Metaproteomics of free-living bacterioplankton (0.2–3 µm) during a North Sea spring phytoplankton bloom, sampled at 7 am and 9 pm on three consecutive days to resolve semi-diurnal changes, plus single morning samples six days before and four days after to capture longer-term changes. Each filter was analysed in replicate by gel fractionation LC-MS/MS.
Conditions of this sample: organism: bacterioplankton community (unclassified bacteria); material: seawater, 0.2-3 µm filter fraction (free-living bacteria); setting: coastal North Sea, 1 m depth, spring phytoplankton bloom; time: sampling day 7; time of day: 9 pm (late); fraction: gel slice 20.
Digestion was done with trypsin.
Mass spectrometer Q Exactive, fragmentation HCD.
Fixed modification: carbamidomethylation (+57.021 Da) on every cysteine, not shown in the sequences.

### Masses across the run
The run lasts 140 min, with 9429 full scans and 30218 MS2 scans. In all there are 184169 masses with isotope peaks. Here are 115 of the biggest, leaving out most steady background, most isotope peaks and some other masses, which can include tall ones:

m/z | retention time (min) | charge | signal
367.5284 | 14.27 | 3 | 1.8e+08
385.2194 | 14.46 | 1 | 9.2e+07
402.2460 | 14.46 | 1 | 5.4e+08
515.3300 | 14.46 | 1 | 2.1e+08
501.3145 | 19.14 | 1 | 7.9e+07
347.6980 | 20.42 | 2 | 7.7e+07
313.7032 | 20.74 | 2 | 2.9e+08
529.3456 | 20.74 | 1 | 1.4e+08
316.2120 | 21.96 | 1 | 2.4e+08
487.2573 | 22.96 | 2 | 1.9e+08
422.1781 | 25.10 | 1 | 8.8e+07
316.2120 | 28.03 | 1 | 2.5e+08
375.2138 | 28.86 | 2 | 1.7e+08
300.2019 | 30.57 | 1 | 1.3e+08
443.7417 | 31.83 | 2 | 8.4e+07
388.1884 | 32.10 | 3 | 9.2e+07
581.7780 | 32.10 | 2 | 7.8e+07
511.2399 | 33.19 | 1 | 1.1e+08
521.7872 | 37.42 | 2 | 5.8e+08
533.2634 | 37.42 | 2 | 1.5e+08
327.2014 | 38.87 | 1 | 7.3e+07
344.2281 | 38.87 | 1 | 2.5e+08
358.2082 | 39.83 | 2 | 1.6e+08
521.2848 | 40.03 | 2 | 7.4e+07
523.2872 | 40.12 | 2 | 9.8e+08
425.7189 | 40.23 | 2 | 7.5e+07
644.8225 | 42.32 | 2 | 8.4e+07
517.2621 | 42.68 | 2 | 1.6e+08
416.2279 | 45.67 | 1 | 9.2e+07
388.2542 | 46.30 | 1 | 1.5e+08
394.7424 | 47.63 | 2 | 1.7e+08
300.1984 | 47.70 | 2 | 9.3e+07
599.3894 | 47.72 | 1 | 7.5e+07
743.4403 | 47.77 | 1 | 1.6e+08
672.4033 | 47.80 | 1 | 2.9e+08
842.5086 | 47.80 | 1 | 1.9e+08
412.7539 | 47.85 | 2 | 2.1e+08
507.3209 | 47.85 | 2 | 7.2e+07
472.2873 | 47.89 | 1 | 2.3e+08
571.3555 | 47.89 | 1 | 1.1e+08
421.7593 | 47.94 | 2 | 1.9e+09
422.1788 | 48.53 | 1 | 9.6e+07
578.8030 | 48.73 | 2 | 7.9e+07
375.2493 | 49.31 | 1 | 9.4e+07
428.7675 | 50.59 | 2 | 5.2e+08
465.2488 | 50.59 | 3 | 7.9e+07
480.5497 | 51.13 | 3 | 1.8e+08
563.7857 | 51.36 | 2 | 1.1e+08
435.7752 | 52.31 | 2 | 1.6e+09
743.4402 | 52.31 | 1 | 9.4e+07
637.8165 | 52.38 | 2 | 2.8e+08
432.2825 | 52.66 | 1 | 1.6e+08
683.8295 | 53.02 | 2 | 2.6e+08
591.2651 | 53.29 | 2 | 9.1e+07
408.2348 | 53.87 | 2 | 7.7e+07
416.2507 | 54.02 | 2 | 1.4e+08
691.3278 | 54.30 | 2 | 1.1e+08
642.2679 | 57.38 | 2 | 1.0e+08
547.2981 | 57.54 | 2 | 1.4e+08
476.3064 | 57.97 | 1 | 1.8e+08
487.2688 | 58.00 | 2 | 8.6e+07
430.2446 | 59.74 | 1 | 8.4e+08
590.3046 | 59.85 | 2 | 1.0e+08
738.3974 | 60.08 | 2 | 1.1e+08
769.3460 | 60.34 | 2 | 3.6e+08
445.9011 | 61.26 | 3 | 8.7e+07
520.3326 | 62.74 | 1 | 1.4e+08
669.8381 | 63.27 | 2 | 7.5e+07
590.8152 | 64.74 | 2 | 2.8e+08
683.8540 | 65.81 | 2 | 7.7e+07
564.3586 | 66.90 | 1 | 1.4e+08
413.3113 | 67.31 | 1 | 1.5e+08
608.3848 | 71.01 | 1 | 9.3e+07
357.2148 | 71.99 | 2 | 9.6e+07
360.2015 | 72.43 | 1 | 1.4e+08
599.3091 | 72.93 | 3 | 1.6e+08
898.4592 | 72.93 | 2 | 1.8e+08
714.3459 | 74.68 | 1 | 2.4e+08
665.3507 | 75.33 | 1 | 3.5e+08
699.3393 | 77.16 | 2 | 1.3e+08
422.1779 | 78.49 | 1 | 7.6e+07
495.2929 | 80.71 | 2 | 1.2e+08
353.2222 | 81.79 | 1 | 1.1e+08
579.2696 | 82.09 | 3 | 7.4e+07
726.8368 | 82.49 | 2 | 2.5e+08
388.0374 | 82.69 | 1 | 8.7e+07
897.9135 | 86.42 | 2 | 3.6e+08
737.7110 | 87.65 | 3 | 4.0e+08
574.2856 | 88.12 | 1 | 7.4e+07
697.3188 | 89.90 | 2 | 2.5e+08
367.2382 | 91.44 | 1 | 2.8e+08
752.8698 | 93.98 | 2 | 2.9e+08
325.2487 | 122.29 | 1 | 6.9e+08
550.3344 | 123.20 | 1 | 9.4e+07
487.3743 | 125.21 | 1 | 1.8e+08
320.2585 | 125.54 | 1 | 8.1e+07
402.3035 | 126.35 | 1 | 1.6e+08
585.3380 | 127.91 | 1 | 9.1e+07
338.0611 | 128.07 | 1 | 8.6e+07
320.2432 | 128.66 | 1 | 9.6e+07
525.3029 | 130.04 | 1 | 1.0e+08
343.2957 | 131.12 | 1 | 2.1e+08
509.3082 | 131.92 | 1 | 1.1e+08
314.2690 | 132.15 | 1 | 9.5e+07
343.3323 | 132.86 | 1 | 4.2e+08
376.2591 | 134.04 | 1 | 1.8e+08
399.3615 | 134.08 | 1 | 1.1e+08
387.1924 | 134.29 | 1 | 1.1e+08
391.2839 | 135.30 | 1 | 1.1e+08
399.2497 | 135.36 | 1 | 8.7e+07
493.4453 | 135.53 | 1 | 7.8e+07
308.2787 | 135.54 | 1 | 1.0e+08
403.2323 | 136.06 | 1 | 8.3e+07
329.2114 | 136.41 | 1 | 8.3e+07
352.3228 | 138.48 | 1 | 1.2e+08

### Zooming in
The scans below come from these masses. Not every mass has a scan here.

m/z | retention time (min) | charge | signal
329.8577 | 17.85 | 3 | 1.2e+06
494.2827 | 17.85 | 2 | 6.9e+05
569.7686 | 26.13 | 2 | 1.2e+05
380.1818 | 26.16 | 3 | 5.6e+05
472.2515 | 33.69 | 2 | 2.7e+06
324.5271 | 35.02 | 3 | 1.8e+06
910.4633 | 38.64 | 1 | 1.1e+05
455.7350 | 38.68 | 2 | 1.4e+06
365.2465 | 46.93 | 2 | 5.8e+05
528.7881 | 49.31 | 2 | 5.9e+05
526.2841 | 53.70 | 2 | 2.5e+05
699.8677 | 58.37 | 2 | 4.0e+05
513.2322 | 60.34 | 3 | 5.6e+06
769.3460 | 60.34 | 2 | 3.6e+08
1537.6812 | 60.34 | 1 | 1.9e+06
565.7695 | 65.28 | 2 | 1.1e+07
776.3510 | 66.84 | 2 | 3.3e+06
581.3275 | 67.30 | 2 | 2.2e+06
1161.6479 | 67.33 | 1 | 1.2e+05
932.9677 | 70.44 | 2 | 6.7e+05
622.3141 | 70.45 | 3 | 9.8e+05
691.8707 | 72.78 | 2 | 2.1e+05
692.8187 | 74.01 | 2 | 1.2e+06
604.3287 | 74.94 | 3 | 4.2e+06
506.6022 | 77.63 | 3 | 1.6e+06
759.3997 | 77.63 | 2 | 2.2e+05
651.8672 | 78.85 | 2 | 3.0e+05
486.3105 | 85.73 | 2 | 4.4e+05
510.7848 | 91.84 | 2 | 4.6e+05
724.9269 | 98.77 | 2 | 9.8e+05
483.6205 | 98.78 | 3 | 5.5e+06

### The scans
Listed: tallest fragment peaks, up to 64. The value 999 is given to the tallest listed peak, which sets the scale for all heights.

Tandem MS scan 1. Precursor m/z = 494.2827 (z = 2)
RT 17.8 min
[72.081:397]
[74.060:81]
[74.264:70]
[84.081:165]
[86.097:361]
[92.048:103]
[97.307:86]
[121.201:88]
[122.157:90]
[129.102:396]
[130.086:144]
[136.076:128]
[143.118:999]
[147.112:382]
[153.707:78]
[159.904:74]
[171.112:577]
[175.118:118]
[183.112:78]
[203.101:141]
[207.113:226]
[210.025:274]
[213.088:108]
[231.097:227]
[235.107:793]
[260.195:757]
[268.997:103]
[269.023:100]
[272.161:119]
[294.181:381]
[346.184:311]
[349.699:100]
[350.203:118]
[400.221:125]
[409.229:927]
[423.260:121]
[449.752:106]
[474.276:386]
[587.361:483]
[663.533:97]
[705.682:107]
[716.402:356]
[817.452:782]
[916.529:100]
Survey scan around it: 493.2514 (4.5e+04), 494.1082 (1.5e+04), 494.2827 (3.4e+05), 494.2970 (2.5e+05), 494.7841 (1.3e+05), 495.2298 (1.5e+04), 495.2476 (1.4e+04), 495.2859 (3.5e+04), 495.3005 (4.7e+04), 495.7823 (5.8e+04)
Sequence: AVTEIKNGR
Reliability: 0.99
Alternative assignments: none
Peak annotations: 72.081 is imm V, 74.060 is imm T, 84.081 is imm K-NH3, 86.097 is imm L/I, 143.118 is a2, 171.112 is b2, 175.118 is y1, 203.101 is int. TE-CO, 213.088 is int. TE-H2O, 231.097 is int. TE, 272.161 is b3, 294.181 is y5++, 346.184 is y3, 349.699 is y6-H2O++, 400.221 is y7-H2O++, 409.229 is y7++, 449.752 is y8-H2O++, 474.276 is y4, 587.361 is y5, 716.402 is y6, 817.452 is y7

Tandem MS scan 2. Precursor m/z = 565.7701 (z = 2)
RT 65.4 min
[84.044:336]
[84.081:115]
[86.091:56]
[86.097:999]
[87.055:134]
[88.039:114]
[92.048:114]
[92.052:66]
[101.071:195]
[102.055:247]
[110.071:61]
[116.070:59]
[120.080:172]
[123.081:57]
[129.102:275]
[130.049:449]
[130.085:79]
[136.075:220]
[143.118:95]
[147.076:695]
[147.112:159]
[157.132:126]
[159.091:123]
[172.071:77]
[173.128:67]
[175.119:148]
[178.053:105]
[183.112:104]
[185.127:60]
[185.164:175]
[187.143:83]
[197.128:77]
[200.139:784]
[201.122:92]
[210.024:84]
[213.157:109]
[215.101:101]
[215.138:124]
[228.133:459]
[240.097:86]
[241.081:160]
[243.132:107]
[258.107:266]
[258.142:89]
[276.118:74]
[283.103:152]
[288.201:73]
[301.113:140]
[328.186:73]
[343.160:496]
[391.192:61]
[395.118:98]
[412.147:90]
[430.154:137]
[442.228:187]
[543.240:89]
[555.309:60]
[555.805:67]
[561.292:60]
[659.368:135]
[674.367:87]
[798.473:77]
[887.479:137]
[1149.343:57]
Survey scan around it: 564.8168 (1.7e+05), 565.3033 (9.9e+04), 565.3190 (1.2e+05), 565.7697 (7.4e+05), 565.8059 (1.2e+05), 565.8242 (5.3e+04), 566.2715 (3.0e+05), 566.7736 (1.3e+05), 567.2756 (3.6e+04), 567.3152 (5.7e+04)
Sequence: no confident match

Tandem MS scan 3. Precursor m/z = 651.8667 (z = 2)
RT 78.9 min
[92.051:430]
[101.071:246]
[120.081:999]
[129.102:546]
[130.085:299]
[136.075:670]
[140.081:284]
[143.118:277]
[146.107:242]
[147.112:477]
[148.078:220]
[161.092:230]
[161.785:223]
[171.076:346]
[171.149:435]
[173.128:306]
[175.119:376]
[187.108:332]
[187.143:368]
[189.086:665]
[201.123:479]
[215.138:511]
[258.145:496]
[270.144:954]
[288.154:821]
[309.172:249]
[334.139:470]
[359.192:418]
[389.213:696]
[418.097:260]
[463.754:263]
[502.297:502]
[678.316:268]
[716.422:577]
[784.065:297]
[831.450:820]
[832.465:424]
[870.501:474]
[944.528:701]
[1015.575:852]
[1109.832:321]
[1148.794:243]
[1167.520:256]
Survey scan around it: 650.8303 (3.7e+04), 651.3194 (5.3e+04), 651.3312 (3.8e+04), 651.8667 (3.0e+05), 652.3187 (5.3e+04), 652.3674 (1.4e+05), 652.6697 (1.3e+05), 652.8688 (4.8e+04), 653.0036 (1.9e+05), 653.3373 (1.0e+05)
Sequence: STVAIDTILNQK
Reliability: 0.99
Alternative assignments: none
Peak annotations: 101.071 is imm Q, 129.102 is y1-H2O, 130.085 is y1-NH3, 147.112 is y1, 161.092 is a2, 171.076 is b2-H2O, 173.128 is int. TV-CO, 187.143 is int. TI-CO, 189.086 is b2, 201.123 is int. TV, 215.138 is int. TI, 258.145 is y2-NH3, 270.144 is b3-H2O, 288.154 is b3, 359.192 is b4, 389.213 is y3, 502.297 is y4, 716.422 is y6, 831.450 is y7, 944.528 is y8, 1015.575 is y9

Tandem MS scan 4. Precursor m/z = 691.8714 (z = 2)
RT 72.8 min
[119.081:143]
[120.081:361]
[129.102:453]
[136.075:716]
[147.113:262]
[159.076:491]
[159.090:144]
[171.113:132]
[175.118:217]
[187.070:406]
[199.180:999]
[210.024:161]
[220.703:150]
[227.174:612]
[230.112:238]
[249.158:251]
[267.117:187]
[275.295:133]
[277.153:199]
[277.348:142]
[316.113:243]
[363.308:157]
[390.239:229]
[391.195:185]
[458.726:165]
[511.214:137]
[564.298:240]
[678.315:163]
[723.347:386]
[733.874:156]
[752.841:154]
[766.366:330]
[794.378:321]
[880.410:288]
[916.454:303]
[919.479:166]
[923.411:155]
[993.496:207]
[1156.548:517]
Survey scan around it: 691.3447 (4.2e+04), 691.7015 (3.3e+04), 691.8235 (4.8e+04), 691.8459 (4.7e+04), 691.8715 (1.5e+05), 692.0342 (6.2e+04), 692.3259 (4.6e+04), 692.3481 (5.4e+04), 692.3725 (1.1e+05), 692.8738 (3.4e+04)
Sequence: IIYLNMATTNTK
Reliability: 0.99
Alternative assignments: none
Peak annotations: 129.102 is y1-H2O, 136.075 is imm Y, 147.113 is y1, 199.180 is a2, 227.174 is b2, 249.158 is int. IY-CO, 277.153 is int. IY, 390.239 is b3, 391.195 is int. YLN, 564.298 is y5, 766.366 is y7, 880.410 is y8, 993.496 is y9, 1156.548 is y10

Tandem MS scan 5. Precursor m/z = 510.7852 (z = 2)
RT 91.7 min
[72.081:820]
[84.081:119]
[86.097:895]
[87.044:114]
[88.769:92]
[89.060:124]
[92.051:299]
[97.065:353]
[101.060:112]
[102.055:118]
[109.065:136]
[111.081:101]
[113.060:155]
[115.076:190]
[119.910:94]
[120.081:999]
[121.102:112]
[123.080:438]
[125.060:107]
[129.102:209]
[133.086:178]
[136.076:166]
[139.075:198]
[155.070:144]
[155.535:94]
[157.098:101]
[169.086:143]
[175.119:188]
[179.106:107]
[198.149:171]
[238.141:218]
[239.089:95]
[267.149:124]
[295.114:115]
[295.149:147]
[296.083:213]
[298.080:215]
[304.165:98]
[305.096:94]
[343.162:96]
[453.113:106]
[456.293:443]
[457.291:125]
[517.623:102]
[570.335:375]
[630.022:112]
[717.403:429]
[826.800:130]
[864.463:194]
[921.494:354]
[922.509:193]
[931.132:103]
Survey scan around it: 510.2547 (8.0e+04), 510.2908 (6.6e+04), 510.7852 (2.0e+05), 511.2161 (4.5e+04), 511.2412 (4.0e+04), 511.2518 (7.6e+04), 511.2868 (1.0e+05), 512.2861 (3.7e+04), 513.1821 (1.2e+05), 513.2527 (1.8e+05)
Sequence: unknown

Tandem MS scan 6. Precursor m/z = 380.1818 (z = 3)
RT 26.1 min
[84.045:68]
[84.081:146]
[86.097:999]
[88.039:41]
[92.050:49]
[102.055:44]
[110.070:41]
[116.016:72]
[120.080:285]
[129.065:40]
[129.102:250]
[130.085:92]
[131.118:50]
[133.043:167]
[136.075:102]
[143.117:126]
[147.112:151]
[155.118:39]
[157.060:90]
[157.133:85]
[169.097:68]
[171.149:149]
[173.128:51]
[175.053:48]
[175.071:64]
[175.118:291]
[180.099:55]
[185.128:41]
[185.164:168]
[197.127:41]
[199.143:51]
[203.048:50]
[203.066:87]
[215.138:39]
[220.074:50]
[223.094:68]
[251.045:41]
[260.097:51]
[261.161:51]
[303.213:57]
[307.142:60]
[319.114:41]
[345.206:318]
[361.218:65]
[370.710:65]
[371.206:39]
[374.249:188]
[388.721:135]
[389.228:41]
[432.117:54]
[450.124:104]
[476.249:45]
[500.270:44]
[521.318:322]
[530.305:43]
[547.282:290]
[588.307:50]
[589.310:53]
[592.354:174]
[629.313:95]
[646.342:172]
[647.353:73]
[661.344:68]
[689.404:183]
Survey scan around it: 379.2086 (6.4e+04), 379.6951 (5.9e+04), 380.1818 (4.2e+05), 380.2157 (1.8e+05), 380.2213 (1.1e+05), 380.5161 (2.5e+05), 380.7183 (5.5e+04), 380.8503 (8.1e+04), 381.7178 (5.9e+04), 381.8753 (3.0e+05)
Sequence: CSDSPAFAKR
Reliability: 0.99
Alternative assignments: none
Peak annotations: 84.081 is imm K-NH3, 88.039 is imm D, 120.080 is imm F, 133.043 is a1, 175.118 is y1, 220.074 is a2, 261.161 is y4++, 303.213 is y2, 345.206 is y6++, 374.249 is y3, 388.721 is y7++, 432.117 is b4-H2O, 450.124 is b4, 521.318 is y4, 592.354 is y5, 689.404 is y6

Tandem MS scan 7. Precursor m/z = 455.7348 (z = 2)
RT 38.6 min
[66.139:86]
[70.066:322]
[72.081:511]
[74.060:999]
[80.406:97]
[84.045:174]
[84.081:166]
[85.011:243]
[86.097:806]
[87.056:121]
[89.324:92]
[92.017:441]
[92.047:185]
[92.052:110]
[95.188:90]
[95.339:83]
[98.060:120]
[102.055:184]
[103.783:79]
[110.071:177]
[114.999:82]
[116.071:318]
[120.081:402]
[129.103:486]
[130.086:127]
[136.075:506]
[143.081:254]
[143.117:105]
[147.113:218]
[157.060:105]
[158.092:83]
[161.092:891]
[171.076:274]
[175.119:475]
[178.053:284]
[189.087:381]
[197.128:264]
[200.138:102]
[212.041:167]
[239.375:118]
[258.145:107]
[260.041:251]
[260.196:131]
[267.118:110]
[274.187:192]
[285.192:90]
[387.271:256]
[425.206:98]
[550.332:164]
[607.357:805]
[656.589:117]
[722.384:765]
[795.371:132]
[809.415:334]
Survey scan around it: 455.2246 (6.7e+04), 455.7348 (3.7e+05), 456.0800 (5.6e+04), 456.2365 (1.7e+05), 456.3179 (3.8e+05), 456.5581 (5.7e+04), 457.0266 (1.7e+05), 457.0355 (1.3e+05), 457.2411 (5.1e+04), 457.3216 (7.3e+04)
Sequence: TSDGYIVR
Reliability: 0.99
Alternative assignments: none
Peak annotations: 72.081 is imm V, 74.060 is a1, 86.097 is imm L/I, 136.075 is imm Y, 158.092 is y1-NH3, 161.092 is a2, 171.076 is b2-H2O, 175.119 is y1, 189.087 is b2, 274.187 is y2, 387.271 is y3, 550.332 is y4, 607.357 is y5, 722.384 is y6, 809.415 is y7

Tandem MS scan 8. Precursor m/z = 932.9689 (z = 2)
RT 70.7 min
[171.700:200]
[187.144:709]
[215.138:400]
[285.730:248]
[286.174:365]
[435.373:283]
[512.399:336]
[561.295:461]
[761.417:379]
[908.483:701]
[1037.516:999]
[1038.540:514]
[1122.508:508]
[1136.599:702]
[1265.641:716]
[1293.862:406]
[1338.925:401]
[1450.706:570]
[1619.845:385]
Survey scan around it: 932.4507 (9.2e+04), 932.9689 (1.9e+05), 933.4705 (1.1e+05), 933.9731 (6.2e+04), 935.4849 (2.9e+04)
Sequence: TLAEGQEVEFTVTQGQK
Reliability: 0.99
Alternative assignments: none
Peak annotations: 187.144 is a2, 215.138 is b2, 286.174 is b3, 561.295 is y5, 761.417 is y7, 908.483 is y8, 1037.516 is y9, 1136.599 is y10, 1265.641 is y11, 1450.706 is y13

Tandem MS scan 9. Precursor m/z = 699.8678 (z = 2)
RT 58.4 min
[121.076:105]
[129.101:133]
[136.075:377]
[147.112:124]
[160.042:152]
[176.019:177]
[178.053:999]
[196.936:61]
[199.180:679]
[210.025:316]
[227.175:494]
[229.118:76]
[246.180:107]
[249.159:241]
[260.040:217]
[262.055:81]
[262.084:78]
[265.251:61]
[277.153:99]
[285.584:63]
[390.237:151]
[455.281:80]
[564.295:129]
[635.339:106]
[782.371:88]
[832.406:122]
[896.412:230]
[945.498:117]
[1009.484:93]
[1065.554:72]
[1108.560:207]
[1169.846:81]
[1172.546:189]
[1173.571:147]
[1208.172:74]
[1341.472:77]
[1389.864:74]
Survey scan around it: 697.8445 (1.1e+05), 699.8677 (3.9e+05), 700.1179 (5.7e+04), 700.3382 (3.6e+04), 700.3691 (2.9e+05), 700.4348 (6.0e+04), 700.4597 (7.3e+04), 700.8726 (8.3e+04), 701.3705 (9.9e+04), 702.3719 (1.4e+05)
Compared with scan 4, this peptide measures about 15.99 Da heavier. The peaks in common include scan 4's b2, b3, y1 and y5. Shifted by that mass: that scan's y7 to 782.371, y8 to 896.412, y9 to 1009.484, y10 to 1172.546.
Sequence: IIYLNM[+15.9949]ATTNTK
Reliability: 0.99
Alternative assignments: none
Peak annotations: 129.101 is y1-H2O, 136.075 is imm Y, 147.112 is y1, 199.180 is a2, 227.175 is b2, 390.237 is b3, 564.295 is y5, 635.339 is y6, 782.371 is y7, 896.412 is y8, 945.498 is y9-CH4SO, 1009.484 is y9, 1108.560 is y10-CH4SO, 1172.546 is y10

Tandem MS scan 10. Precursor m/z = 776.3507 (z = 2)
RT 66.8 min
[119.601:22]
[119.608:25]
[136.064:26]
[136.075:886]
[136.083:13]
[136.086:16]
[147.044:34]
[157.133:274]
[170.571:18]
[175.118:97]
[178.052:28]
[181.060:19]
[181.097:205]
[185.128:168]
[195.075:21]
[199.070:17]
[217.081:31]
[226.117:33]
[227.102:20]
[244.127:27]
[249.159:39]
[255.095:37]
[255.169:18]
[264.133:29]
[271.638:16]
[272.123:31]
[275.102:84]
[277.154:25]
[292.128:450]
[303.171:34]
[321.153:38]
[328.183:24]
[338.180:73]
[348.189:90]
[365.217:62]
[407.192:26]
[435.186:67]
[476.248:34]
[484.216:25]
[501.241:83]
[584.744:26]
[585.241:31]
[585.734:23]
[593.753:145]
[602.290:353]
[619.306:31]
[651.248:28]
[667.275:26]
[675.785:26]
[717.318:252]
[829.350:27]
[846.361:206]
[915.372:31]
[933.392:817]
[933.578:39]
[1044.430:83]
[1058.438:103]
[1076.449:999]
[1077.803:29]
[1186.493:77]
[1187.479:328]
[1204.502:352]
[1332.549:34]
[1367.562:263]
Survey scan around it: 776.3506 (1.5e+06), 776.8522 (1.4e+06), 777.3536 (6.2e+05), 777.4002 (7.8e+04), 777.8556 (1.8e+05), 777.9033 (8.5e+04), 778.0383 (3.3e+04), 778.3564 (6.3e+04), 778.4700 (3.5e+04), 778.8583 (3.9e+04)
Sequence: ALYQE[+14.0157]SEDTYYR
Reliability: 0.90
Alternative assignments: none
Peak annotations: 136.075 is imm Y, 157.133 is a2, 175.118 is y1, 185.128 is b2, 199.070 is int. SE-H2O, 217.081 is int. SE, 244.127 is int. QE[+14.0157]-CO, 249.159 is int. LY-CO, 264.133 is int. YQ-CO, 272.123 is int. QE[+14.0157], 277.154 is int. LY, 292.128 is int. YQ, 321.153 is y2-NH3, 338.180 is y2, 348.189 is b3, 435.186 is int. YQE[+14.0157], 476.248 is b4, 484.216 is y3-NH3, 501.241 is y3, 593.753 is y9-H2O++, 602.290 is y4, 619.306 is b5, 717.318 is y5, 846.361 is y6, 915.372 is y7-H2O, 933.392 is y7, 1058.438 is y8-H2O, 1076.449 is y8, 1186.493 is y9-H2O, 1187.479 is y9-NH3, 1204.502 is y9, 1367.562 is y10

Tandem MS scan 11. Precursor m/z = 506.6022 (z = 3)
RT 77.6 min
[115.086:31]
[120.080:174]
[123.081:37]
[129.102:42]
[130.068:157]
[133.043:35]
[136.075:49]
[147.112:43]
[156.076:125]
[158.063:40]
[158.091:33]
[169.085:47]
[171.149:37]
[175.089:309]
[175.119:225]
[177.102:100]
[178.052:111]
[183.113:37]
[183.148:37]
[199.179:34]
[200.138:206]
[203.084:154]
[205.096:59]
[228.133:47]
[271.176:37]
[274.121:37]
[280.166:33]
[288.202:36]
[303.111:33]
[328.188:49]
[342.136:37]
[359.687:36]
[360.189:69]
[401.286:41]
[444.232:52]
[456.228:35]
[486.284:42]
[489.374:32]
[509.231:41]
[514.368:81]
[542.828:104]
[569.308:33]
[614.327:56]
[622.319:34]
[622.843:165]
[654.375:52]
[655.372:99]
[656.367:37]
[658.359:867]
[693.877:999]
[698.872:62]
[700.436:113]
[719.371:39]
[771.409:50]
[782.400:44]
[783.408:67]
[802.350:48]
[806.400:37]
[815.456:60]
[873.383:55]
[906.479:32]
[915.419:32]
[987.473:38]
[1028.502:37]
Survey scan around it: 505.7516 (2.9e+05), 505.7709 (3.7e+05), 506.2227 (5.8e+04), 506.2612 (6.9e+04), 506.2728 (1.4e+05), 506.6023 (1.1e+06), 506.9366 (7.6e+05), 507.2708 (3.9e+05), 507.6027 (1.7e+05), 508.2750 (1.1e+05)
Sequence: MAACLRDGEIILR
Reliability: 0.99
Alternative assignments: none
Peak annotations: 133.043 is imm C(cam), 158.091 is y1-NH3, 175.089 is a2, 175.119 is y1, 203.084 is b2, 271.176 is y2-NH3, 274.121 is b3, 288.202 is y2, 303.111 is int. AAC, 401.286 is y3, 486.284 is y8++, 514.368 is y4, 542.828 is y9++, 614.327 is y10-NH3++, 622.843 is y10++, 658.359 is y11++, 693.877 is y12++, 700.436 is y6, 815.456 is y7

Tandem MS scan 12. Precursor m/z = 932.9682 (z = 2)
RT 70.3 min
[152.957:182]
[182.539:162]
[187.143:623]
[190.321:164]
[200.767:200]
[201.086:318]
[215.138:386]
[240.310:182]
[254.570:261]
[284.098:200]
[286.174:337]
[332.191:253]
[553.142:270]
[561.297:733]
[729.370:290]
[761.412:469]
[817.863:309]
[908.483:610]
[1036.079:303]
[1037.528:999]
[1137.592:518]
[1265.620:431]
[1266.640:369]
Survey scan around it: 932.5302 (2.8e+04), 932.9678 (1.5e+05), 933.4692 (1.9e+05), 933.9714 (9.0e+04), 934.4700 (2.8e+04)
Same precursor as scan 8 and at about the same time. Recurring here: scan 8's b2, b3, y5, y7, y8, y9 and y11.
Sequence: TLAEGQEVEFTVTQGQK
Reliability: 0.99
Alternative assignments: none
Peak annotations: 187.143 is a2, 201.086 is int. AE, 215.138 is b2, 286.174 is b3, 332.191 is y3, 561.297 is y5, 761.412 is y7, 908.483 is y8, 1037.528 is y9, 1265.620 is y11

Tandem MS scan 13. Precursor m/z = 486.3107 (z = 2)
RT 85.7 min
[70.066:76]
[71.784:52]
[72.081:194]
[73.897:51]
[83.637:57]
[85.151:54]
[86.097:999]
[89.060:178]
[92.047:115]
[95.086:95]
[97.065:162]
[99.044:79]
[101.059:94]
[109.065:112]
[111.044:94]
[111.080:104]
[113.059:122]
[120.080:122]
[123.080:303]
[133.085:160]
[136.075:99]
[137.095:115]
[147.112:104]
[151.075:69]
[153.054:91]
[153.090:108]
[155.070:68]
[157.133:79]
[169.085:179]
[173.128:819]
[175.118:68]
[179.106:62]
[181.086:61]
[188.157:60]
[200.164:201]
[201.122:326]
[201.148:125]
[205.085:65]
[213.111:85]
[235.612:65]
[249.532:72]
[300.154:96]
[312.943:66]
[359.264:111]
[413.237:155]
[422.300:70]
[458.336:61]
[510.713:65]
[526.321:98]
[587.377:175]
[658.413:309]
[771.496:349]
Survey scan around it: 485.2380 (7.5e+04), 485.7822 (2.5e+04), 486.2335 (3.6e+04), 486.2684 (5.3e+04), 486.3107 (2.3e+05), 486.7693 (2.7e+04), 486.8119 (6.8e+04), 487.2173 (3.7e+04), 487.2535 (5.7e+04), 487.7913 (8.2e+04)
Sequence: SLIAEVLVK
Reliability: 0.90
Alternative assignments: none
Peak annotations: 72.081 is imm V, 86.097 is imm L/I, 147.112 is y1, 173.128 is a2, 201.122 is b2, 300.154 is int. AEV, 359.264 is y3, 413.237 is int. IAEV, 458.336 is y4, 587.377 is y5, 658.413 is y6, 771.496 is y7

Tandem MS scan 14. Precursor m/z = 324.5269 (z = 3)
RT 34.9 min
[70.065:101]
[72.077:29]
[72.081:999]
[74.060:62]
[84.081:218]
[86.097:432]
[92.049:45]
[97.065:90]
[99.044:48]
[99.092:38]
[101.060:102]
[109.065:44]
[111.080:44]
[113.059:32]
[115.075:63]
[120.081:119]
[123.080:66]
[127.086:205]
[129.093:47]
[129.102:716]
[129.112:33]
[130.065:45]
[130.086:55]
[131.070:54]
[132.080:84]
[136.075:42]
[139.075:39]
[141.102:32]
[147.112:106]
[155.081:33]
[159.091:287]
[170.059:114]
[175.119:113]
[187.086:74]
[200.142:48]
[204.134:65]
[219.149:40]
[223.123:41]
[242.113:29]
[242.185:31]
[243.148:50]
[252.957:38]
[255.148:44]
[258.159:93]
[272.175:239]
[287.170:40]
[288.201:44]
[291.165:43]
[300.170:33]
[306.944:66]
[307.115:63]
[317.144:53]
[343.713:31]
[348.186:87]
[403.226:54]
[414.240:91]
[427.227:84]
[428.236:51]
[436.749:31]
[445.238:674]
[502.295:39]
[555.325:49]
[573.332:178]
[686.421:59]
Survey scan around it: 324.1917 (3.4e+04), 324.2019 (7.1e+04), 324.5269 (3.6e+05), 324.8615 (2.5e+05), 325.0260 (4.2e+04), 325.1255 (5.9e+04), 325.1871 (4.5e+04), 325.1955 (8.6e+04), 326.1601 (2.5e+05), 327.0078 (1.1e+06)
Sequence: VWIKPGSGK
Reliability: 0.99
Alternative assignments: none
Peak annotations: 70.065 is imm P, 72.081 is imm V, 74.060 is y1++, 84.081 is imm K-NH3, 86.097 is imm L/I, 127.086 is int. PG-CO, 129.102 is y1-H2O, 130.086 is y1-NH3, 147.112 is y1, 155.081 is int. PG, 159.091 is imm W, 204.134 is y2, 223.123 is y5++, 242.113 is int. PGS, 242.185 is int. IK, 258.159 is a2, 272.175 is int. WI-CO, 287.170 is y6++, 291.165 is y3, 300.170 is int. WI, 343.713 is y7++, 348.186 is y4, 427.227 is y5-H2O, 428.236 is y8-NH3++, 436.749 is y8++, 445.238 is y5, 555.325 is y6-H2O, 573.332 is y6, 686.421 is y7

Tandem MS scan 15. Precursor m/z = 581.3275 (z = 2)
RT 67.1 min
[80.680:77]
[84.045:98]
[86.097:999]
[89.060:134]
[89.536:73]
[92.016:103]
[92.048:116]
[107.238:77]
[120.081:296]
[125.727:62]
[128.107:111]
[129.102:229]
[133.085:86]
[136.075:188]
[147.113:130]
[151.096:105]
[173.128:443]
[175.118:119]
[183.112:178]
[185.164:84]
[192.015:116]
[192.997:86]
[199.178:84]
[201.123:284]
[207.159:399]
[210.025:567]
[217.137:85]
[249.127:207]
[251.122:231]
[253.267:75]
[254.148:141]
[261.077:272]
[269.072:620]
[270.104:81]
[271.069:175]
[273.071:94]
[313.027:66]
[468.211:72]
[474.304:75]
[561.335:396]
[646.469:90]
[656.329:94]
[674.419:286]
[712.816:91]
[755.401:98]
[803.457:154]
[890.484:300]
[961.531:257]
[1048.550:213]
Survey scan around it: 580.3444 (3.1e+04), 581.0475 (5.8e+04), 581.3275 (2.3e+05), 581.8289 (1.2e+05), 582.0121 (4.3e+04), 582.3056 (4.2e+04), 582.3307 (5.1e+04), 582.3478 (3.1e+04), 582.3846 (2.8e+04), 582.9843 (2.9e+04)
Sequence: LSASEISVISR
Reliability: 0.99
Alternative assignments: none
Peak annotations: 84.045 is imm E-H2O, 86.097 is imm L/I, 173.128 is a2, 175.118 is y1, 183.112 is b2-H2O, 201.123 is b2, 254.148 is b3-H2O, 474.304 is y4, 561.335 is y5, 674.419 is y6, 803.457 is y7, 890.484 is y8, 961.531 is y9, 1048.550 is y10

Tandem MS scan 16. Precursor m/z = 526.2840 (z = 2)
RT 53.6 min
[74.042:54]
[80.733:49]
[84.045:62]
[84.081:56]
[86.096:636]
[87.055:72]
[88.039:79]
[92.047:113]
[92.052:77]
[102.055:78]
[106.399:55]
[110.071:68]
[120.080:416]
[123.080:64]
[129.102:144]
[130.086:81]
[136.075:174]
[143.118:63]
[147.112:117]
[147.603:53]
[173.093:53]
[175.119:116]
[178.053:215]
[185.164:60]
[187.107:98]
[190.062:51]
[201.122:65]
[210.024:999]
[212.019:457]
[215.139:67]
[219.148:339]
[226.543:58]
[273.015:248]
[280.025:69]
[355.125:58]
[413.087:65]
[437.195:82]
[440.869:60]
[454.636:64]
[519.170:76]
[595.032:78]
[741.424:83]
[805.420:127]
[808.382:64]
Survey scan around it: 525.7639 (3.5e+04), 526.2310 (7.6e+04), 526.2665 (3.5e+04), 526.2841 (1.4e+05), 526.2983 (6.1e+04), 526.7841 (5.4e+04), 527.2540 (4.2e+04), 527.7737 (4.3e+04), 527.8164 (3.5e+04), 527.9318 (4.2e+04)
Sequence: no peptide assigned

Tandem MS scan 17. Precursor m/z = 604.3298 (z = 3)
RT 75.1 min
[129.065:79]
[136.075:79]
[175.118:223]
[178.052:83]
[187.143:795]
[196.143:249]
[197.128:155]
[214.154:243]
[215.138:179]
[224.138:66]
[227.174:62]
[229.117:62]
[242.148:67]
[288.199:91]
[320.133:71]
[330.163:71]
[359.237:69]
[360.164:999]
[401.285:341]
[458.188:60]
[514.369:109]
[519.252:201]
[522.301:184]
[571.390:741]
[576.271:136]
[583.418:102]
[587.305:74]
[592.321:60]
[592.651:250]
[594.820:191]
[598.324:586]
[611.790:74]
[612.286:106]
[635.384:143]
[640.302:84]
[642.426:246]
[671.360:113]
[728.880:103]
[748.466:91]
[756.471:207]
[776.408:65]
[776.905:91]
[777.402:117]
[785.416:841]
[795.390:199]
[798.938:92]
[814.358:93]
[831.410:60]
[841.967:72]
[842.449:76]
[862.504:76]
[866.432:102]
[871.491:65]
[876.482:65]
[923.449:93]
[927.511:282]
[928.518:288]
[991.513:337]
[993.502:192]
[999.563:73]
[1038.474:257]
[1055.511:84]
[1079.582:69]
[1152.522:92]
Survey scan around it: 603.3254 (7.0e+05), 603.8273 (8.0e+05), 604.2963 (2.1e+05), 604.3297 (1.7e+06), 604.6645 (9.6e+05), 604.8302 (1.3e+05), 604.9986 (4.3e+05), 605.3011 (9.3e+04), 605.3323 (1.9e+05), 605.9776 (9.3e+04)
Sequence: QILDRGEAGDNAGILLR
Reliability: 0.99
Alternative assignments: none
Peak annotations: 129.065 is int. AG, 175.118 is y1, 214.154 is a2, 224.138 is b2-H2O, 227.174 is int. IL, 229.117 is int. LD, 242.148 is b2, 288.199 is y2, 401.285 is y3, 514.369 is y4, 519.252 is b10-H2O++, 571.390 is y5, 576.271 is b11-H2O++, 598.324 is p-H2O+++, 611.790 is b12-H2O++, 612.286 is b12-NH3++, 640.302 is b13-H2O++, 642.426 is y6, 671.360 is y13++, 728.880 is y14++, 756.471 is y7, 776.408 is y15-H2O++, 776.905 is y15-NH3++, 777.402 is y15-NH3++ M+1, 785.416 is y15++, 795.390 is b7-NH3, 841.967 is y16++, 866.432 is b8-NH3, 871.491 is y8, 923.449 is b9-NH3, 928.518 is y9, 999.563 is y10, 1038.474 is b10-NH3, 1055.511 is b10, 1152.522 is b11-NH3

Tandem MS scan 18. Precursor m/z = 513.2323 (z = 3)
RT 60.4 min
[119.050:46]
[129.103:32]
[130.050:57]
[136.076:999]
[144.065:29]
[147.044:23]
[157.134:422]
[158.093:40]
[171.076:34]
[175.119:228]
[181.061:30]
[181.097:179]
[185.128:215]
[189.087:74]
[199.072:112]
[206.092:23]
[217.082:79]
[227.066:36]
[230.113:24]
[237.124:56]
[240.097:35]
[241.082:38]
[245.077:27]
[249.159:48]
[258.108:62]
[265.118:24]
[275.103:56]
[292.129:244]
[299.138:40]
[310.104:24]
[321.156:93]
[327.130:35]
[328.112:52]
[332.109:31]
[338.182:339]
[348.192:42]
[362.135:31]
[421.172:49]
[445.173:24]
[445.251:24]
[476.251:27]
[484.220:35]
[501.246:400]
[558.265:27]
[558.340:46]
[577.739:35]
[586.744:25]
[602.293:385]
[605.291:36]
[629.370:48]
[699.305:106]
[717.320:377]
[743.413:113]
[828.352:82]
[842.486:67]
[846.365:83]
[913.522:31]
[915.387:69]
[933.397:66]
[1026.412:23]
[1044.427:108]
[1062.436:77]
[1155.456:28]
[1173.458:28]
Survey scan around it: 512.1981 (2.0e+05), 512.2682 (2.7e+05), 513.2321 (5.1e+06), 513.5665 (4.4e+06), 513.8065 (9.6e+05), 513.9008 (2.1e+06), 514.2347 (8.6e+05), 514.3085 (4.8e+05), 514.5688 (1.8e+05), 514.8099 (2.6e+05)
Against scan 10, this peptide measures about 14.01 Da lighter. The peaks in common include scan 10's b4, y1, y2, y3, y4, y5, y6 and y7. Shifted by that mass: scan 10's b5 to 605.291, y8 to 1062.436.
Sequence: ALYQESEDTYYR
Reliability: 0.99
Alternative assignments: none
Peak annotations: 136.076 is imm Y, 157.134 is a2, 158.093 is y1-NH3, 175.119 is y1, 185.128 is b2, 189.087 is int. ES-CO, 199.072 is int. ES-H2O, 217.082 is int. ES, 227.066 is int. ED-H2O, 230.113 is int. QE-CO, 237.124 is int. TY-CO, 240.097 is int. QE-H2O, 245.077 is int. ED, 258.108 is int. QE, 265.118 is int. TY, 292.129 is int. YQ, 321.156 is y2-NH3, 332.109 is int. SED, 338.182 is y2, 348.192 is b3, 421.172 is int. YQE, 476.251 is b4, 484.220 is y3-NH3, 501.246 is y3, 586.744 is y9-H2O++, 602.293 is y4, 605.291 is b5, 699.305 is y5-H2O, 717.320 is y5, 828.352 is y6-H2O, 846.365 is y6, 915.387 is y7-H2O, 933.397 is y7, 1044.427 is y8-H2O, 1062.436 is y8

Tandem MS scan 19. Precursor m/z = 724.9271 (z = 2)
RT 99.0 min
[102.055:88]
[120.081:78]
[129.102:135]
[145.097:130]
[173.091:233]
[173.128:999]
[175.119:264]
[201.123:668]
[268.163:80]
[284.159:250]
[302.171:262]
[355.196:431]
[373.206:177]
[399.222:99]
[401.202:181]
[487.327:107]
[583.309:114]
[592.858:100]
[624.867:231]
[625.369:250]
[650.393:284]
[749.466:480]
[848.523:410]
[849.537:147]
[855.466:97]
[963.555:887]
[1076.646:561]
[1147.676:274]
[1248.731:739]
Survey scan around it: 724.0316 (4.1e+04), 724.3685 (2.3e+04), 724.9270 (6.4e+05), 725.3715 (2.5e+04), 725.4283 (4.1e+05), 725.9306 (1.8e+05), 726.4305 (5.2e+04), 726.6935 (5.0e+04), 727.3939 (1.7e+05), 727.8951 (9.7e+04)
Sequence: TVTALDVVYALKR
Reliability: 0.99
Alternative assignments: none
Peak annotations: 145.097 is int. TA-CO, 173.091 is int. TA, 173.128 is a2, 175.119 is y1, 201.123 is b2, 284.159 is b3-H2O, 302.171 is b3, 355.196 is b4-H2O, 373.206 is b4, 399.222 is int. ALDV, 401.202 is int. TALD, 487.327 is y4, 583.309 is b6-H2O, 624.867 is y11++, 625.369 is y11++ M+1, 650.393 is y5, 749.466 is y6, 848.523 is y7, 963.555 is y8, 1076.646 is y9, 1147.676 is y10, 1248.731 is y11

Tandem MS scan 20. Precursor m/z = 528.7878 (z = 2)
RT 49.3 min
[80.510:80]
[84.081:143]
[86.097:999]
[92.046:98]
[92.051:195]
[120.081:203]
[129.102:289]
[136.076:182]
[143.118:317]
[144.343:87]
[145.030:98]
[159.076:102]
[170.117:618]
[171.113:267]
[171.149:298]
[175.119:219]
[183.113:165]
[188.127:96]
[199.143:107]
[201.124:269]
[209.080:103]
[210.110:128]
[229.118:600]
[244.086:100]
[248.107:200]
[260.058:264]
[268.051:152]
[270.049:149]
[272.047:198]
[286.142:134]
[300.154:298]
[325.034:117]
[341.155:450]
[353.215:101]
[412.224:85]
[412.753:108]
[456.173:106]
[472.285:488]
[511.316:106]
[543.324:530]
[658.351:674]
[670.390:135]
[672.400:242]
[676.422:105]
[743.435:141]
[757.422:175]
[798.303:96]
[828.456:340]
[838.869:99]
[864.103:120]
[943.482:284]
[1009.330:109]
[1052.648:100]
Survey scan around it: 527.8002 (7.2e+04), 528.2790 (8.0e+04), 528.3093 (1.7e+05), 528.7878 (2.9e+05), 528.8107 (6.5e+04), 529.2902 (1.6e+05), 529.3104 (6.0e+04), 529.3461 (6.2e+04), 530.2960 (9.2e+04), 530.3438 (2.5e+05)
Sequence: IDAVDAPTVR
Reliability: 0.99
Alternative assignments: none
Peak annotations: 86.097 is imm L/I, 143.118 is int. AV-CO, 171.113 is int. AV, 175.119 is y1, 201.124 is a2, 229.118 is b2, 286.142 is int. DAV, 300.154 is b3, 472.285 is y4, 543.324 is y5, 658.351 is y6, 757.422 is y7, 828.456 is y8, 943.482 is y9

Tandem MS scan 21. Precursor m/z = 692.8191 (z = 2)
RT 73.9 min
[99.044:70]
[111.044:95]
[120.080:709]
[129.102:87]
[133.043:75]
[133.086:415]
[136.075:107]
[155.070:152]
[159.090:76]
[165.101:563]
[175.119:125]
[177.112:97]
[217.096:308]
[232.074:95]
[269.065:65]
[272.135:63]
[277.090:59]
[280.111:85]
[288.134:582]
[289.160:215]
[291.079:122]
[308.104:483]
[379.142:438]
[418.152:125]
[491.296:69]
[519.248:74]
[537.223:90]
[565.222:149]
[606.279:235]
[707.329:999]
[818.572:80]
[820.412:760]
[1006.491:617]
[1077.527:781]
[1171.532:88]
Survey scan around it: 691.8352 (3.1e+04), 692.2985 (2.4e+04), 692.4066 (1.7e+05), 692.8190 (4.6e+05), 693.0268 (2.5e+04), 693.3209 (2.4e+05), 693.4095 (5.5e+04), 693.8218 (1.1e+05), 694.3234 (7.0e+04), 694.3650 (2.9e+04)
Sequence: FCAWITSTENR
Reliability: 0.99
Alternative assignments: none
Peak annotations: 120.080 is imm F, 133.043 is imm C(cam), 159.090 is imm W, 175.119 is y1, 232.074 is int. CA, 272.135 is y2-NH3, 280.111 is a2, 289.160 is y2, 308.104 is b2, 379.142 is b3, 418.152 is int. CAW, 519.248 is y4, 537.223 is a4, 565.222 is b4, 606.279 is y5, 707.329 is y6, 820.412 is y7, 1006.491 is y8, 1077.527 is y9

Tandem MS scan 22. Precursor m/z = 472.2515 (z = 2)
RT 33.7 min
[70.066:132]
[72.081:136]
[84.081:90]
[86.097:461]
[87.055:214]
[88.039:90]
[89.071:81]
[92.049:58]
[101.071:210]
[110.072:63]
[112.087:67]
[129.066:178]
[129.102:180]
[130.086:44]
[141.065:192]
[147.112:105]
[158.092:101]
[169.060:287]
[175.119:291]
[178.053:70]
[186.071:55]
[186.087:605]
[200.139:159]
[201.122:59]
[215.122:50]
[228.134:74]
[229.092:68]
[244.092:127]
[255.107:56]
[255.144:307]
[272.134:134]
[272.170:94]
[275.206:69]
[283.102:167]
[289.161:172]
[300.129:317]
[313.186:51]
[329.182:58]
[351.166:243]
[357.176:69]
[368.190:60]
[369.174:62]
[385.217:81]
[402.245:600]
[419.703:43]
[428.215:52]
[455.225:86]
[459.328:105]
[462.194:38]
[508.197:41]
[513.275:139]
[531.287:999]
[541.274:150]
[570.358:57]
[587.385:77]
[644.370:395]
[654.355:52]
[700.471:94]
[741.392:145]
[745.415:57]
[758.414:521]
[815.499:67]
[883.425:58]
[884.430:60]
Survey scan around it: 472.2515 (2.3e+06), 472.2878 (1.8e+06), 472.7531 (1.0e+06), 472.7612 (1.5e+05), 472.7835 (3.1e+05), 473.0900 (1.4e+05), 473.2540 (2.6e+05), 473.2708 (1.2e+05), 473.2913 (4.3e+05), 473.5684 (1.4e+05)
Sequence: ANNIELNR
Reliability: 0.95
Alternative assignments: none
Peak annotations: 86.097 is imm L/I, 87.055 is imm N, 112.087 is imm R-NH3, 158.092 is a2, 169.060 is b2-NH3, 175.119 is y1, 186.087 is b2, 200.139 is int. NI-CO, 228.134 is int. NI, 229.092 is int. NN, 272.134 is a3, 283.102 is b3-NH3, 289.161 is y2, 300.129 is b3, 357.176 is int. NIE, 385.217 is y3-NH3, 402.245 is y3, 428.215 is y7-NH3++, 513.275 is y4-H2O, 531.287 is y4, 644.370 is y5, 741.392 is y6-NH3, 758.414 is y6

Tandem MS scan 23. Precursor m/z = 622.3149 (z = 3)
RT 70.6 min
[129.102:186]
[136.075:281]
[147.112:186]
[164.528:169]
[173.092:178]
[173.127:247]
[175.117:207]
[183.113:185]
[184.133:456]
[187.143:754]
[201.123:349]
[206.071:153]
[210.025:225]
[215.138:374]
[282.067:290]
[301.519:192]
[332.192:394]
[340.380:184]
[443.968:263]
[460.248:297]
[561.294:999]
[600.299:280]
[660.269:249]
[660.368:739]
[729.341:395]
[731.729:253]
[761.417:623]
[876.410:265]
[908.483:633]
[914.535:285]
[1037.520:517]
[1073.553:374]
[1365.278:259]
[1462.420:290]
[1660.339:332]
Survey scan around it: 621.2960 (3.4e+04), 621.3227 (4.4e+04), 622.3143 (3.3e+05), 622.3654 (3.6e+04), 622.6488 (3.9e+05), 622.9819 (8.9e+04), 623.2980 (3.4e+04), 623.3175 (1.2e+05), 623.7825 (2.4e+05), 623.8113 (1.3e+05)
The same neutral mass as scan 8, at another charge and at about the same time. The peaks in common include that scan's b2, y5, y7, y8 and y9.
Sequence: TLAEGQEVEFTVTQGQK
Reliability: 0.99
Alternative assignments: none
Peak annotations: 129.102 is y1-H2O, 147.112 is y1, 173.127 is int. TV-CO, 183.113 is int. TV-H2O, 187.143 is a2, 201.123 is int. TV, 215.138 is b2, 332.192 is y3, 460.248 is y4, 561.294 is y5, 600.299 is b6, 660.368 is y6, 729.341 is b7, 761.417 is y7, 908.483 is y8, 1037.520 is y9

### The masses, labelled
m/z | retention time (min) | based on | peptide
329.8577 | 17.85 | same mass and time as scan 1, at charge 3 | AVTEIKNGR
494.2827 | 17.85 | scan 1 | AVTEIKNGR
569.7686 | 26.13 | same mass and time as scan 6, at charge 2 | CSDSPAFAKR
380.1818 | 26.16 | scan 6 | CSDSPAFAKR
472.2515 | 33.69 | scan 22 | ANNIELNR
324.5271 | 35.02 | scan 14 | VWIKPGSGK
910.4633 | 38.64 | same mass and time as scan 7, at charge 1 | TSDGYIVR
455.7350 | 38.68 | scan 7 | TSDGYIVR
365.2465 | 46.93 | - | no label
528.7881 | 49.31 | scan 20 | IDAVDAPTVR
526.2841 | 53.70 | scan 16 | no label
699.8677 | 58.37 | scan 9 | IIYLNM[+15.9949]ATTNTK
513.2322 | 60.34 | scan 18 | ALYQESEDTYYR
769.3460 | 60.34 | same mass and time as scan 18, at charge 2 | ALYQESEDTYYR
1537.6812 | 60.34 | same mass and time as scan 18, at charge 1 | ALYQESEDTYYR
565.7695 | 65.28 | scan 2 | no label
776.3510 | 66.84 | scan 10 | ALYQE[+14.0157]SEDTYYR
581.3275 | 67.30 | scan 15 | LSASEISVISR
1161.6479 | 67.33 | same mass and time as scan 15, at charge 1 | LSASEISVISR
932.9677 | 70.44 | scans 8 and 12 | TLAEGQEVEFTVTQGQK
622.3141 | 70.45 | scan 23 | TLAEGQEVEFTVTQGQK
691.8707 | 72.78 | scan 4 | IIYLNMATTNTK
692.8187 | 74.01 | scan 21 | FCAWITSTENR
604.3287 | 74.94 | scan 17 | QILDRGEAGDNAGILLR
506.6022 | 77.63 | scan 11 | MAACLRDGEIILR
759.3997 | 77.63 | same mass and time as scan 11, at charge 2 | MAACLRDGEIILR
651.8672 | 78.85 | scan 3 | STVAIDTILNQK
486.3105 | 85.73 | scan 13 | SLIAEVLVK
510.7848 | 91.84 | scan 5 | no label
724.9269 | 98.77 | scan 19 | TVTALDVVYALKR
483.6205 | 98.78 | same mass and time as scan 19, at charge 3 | TVTALDVVYALKR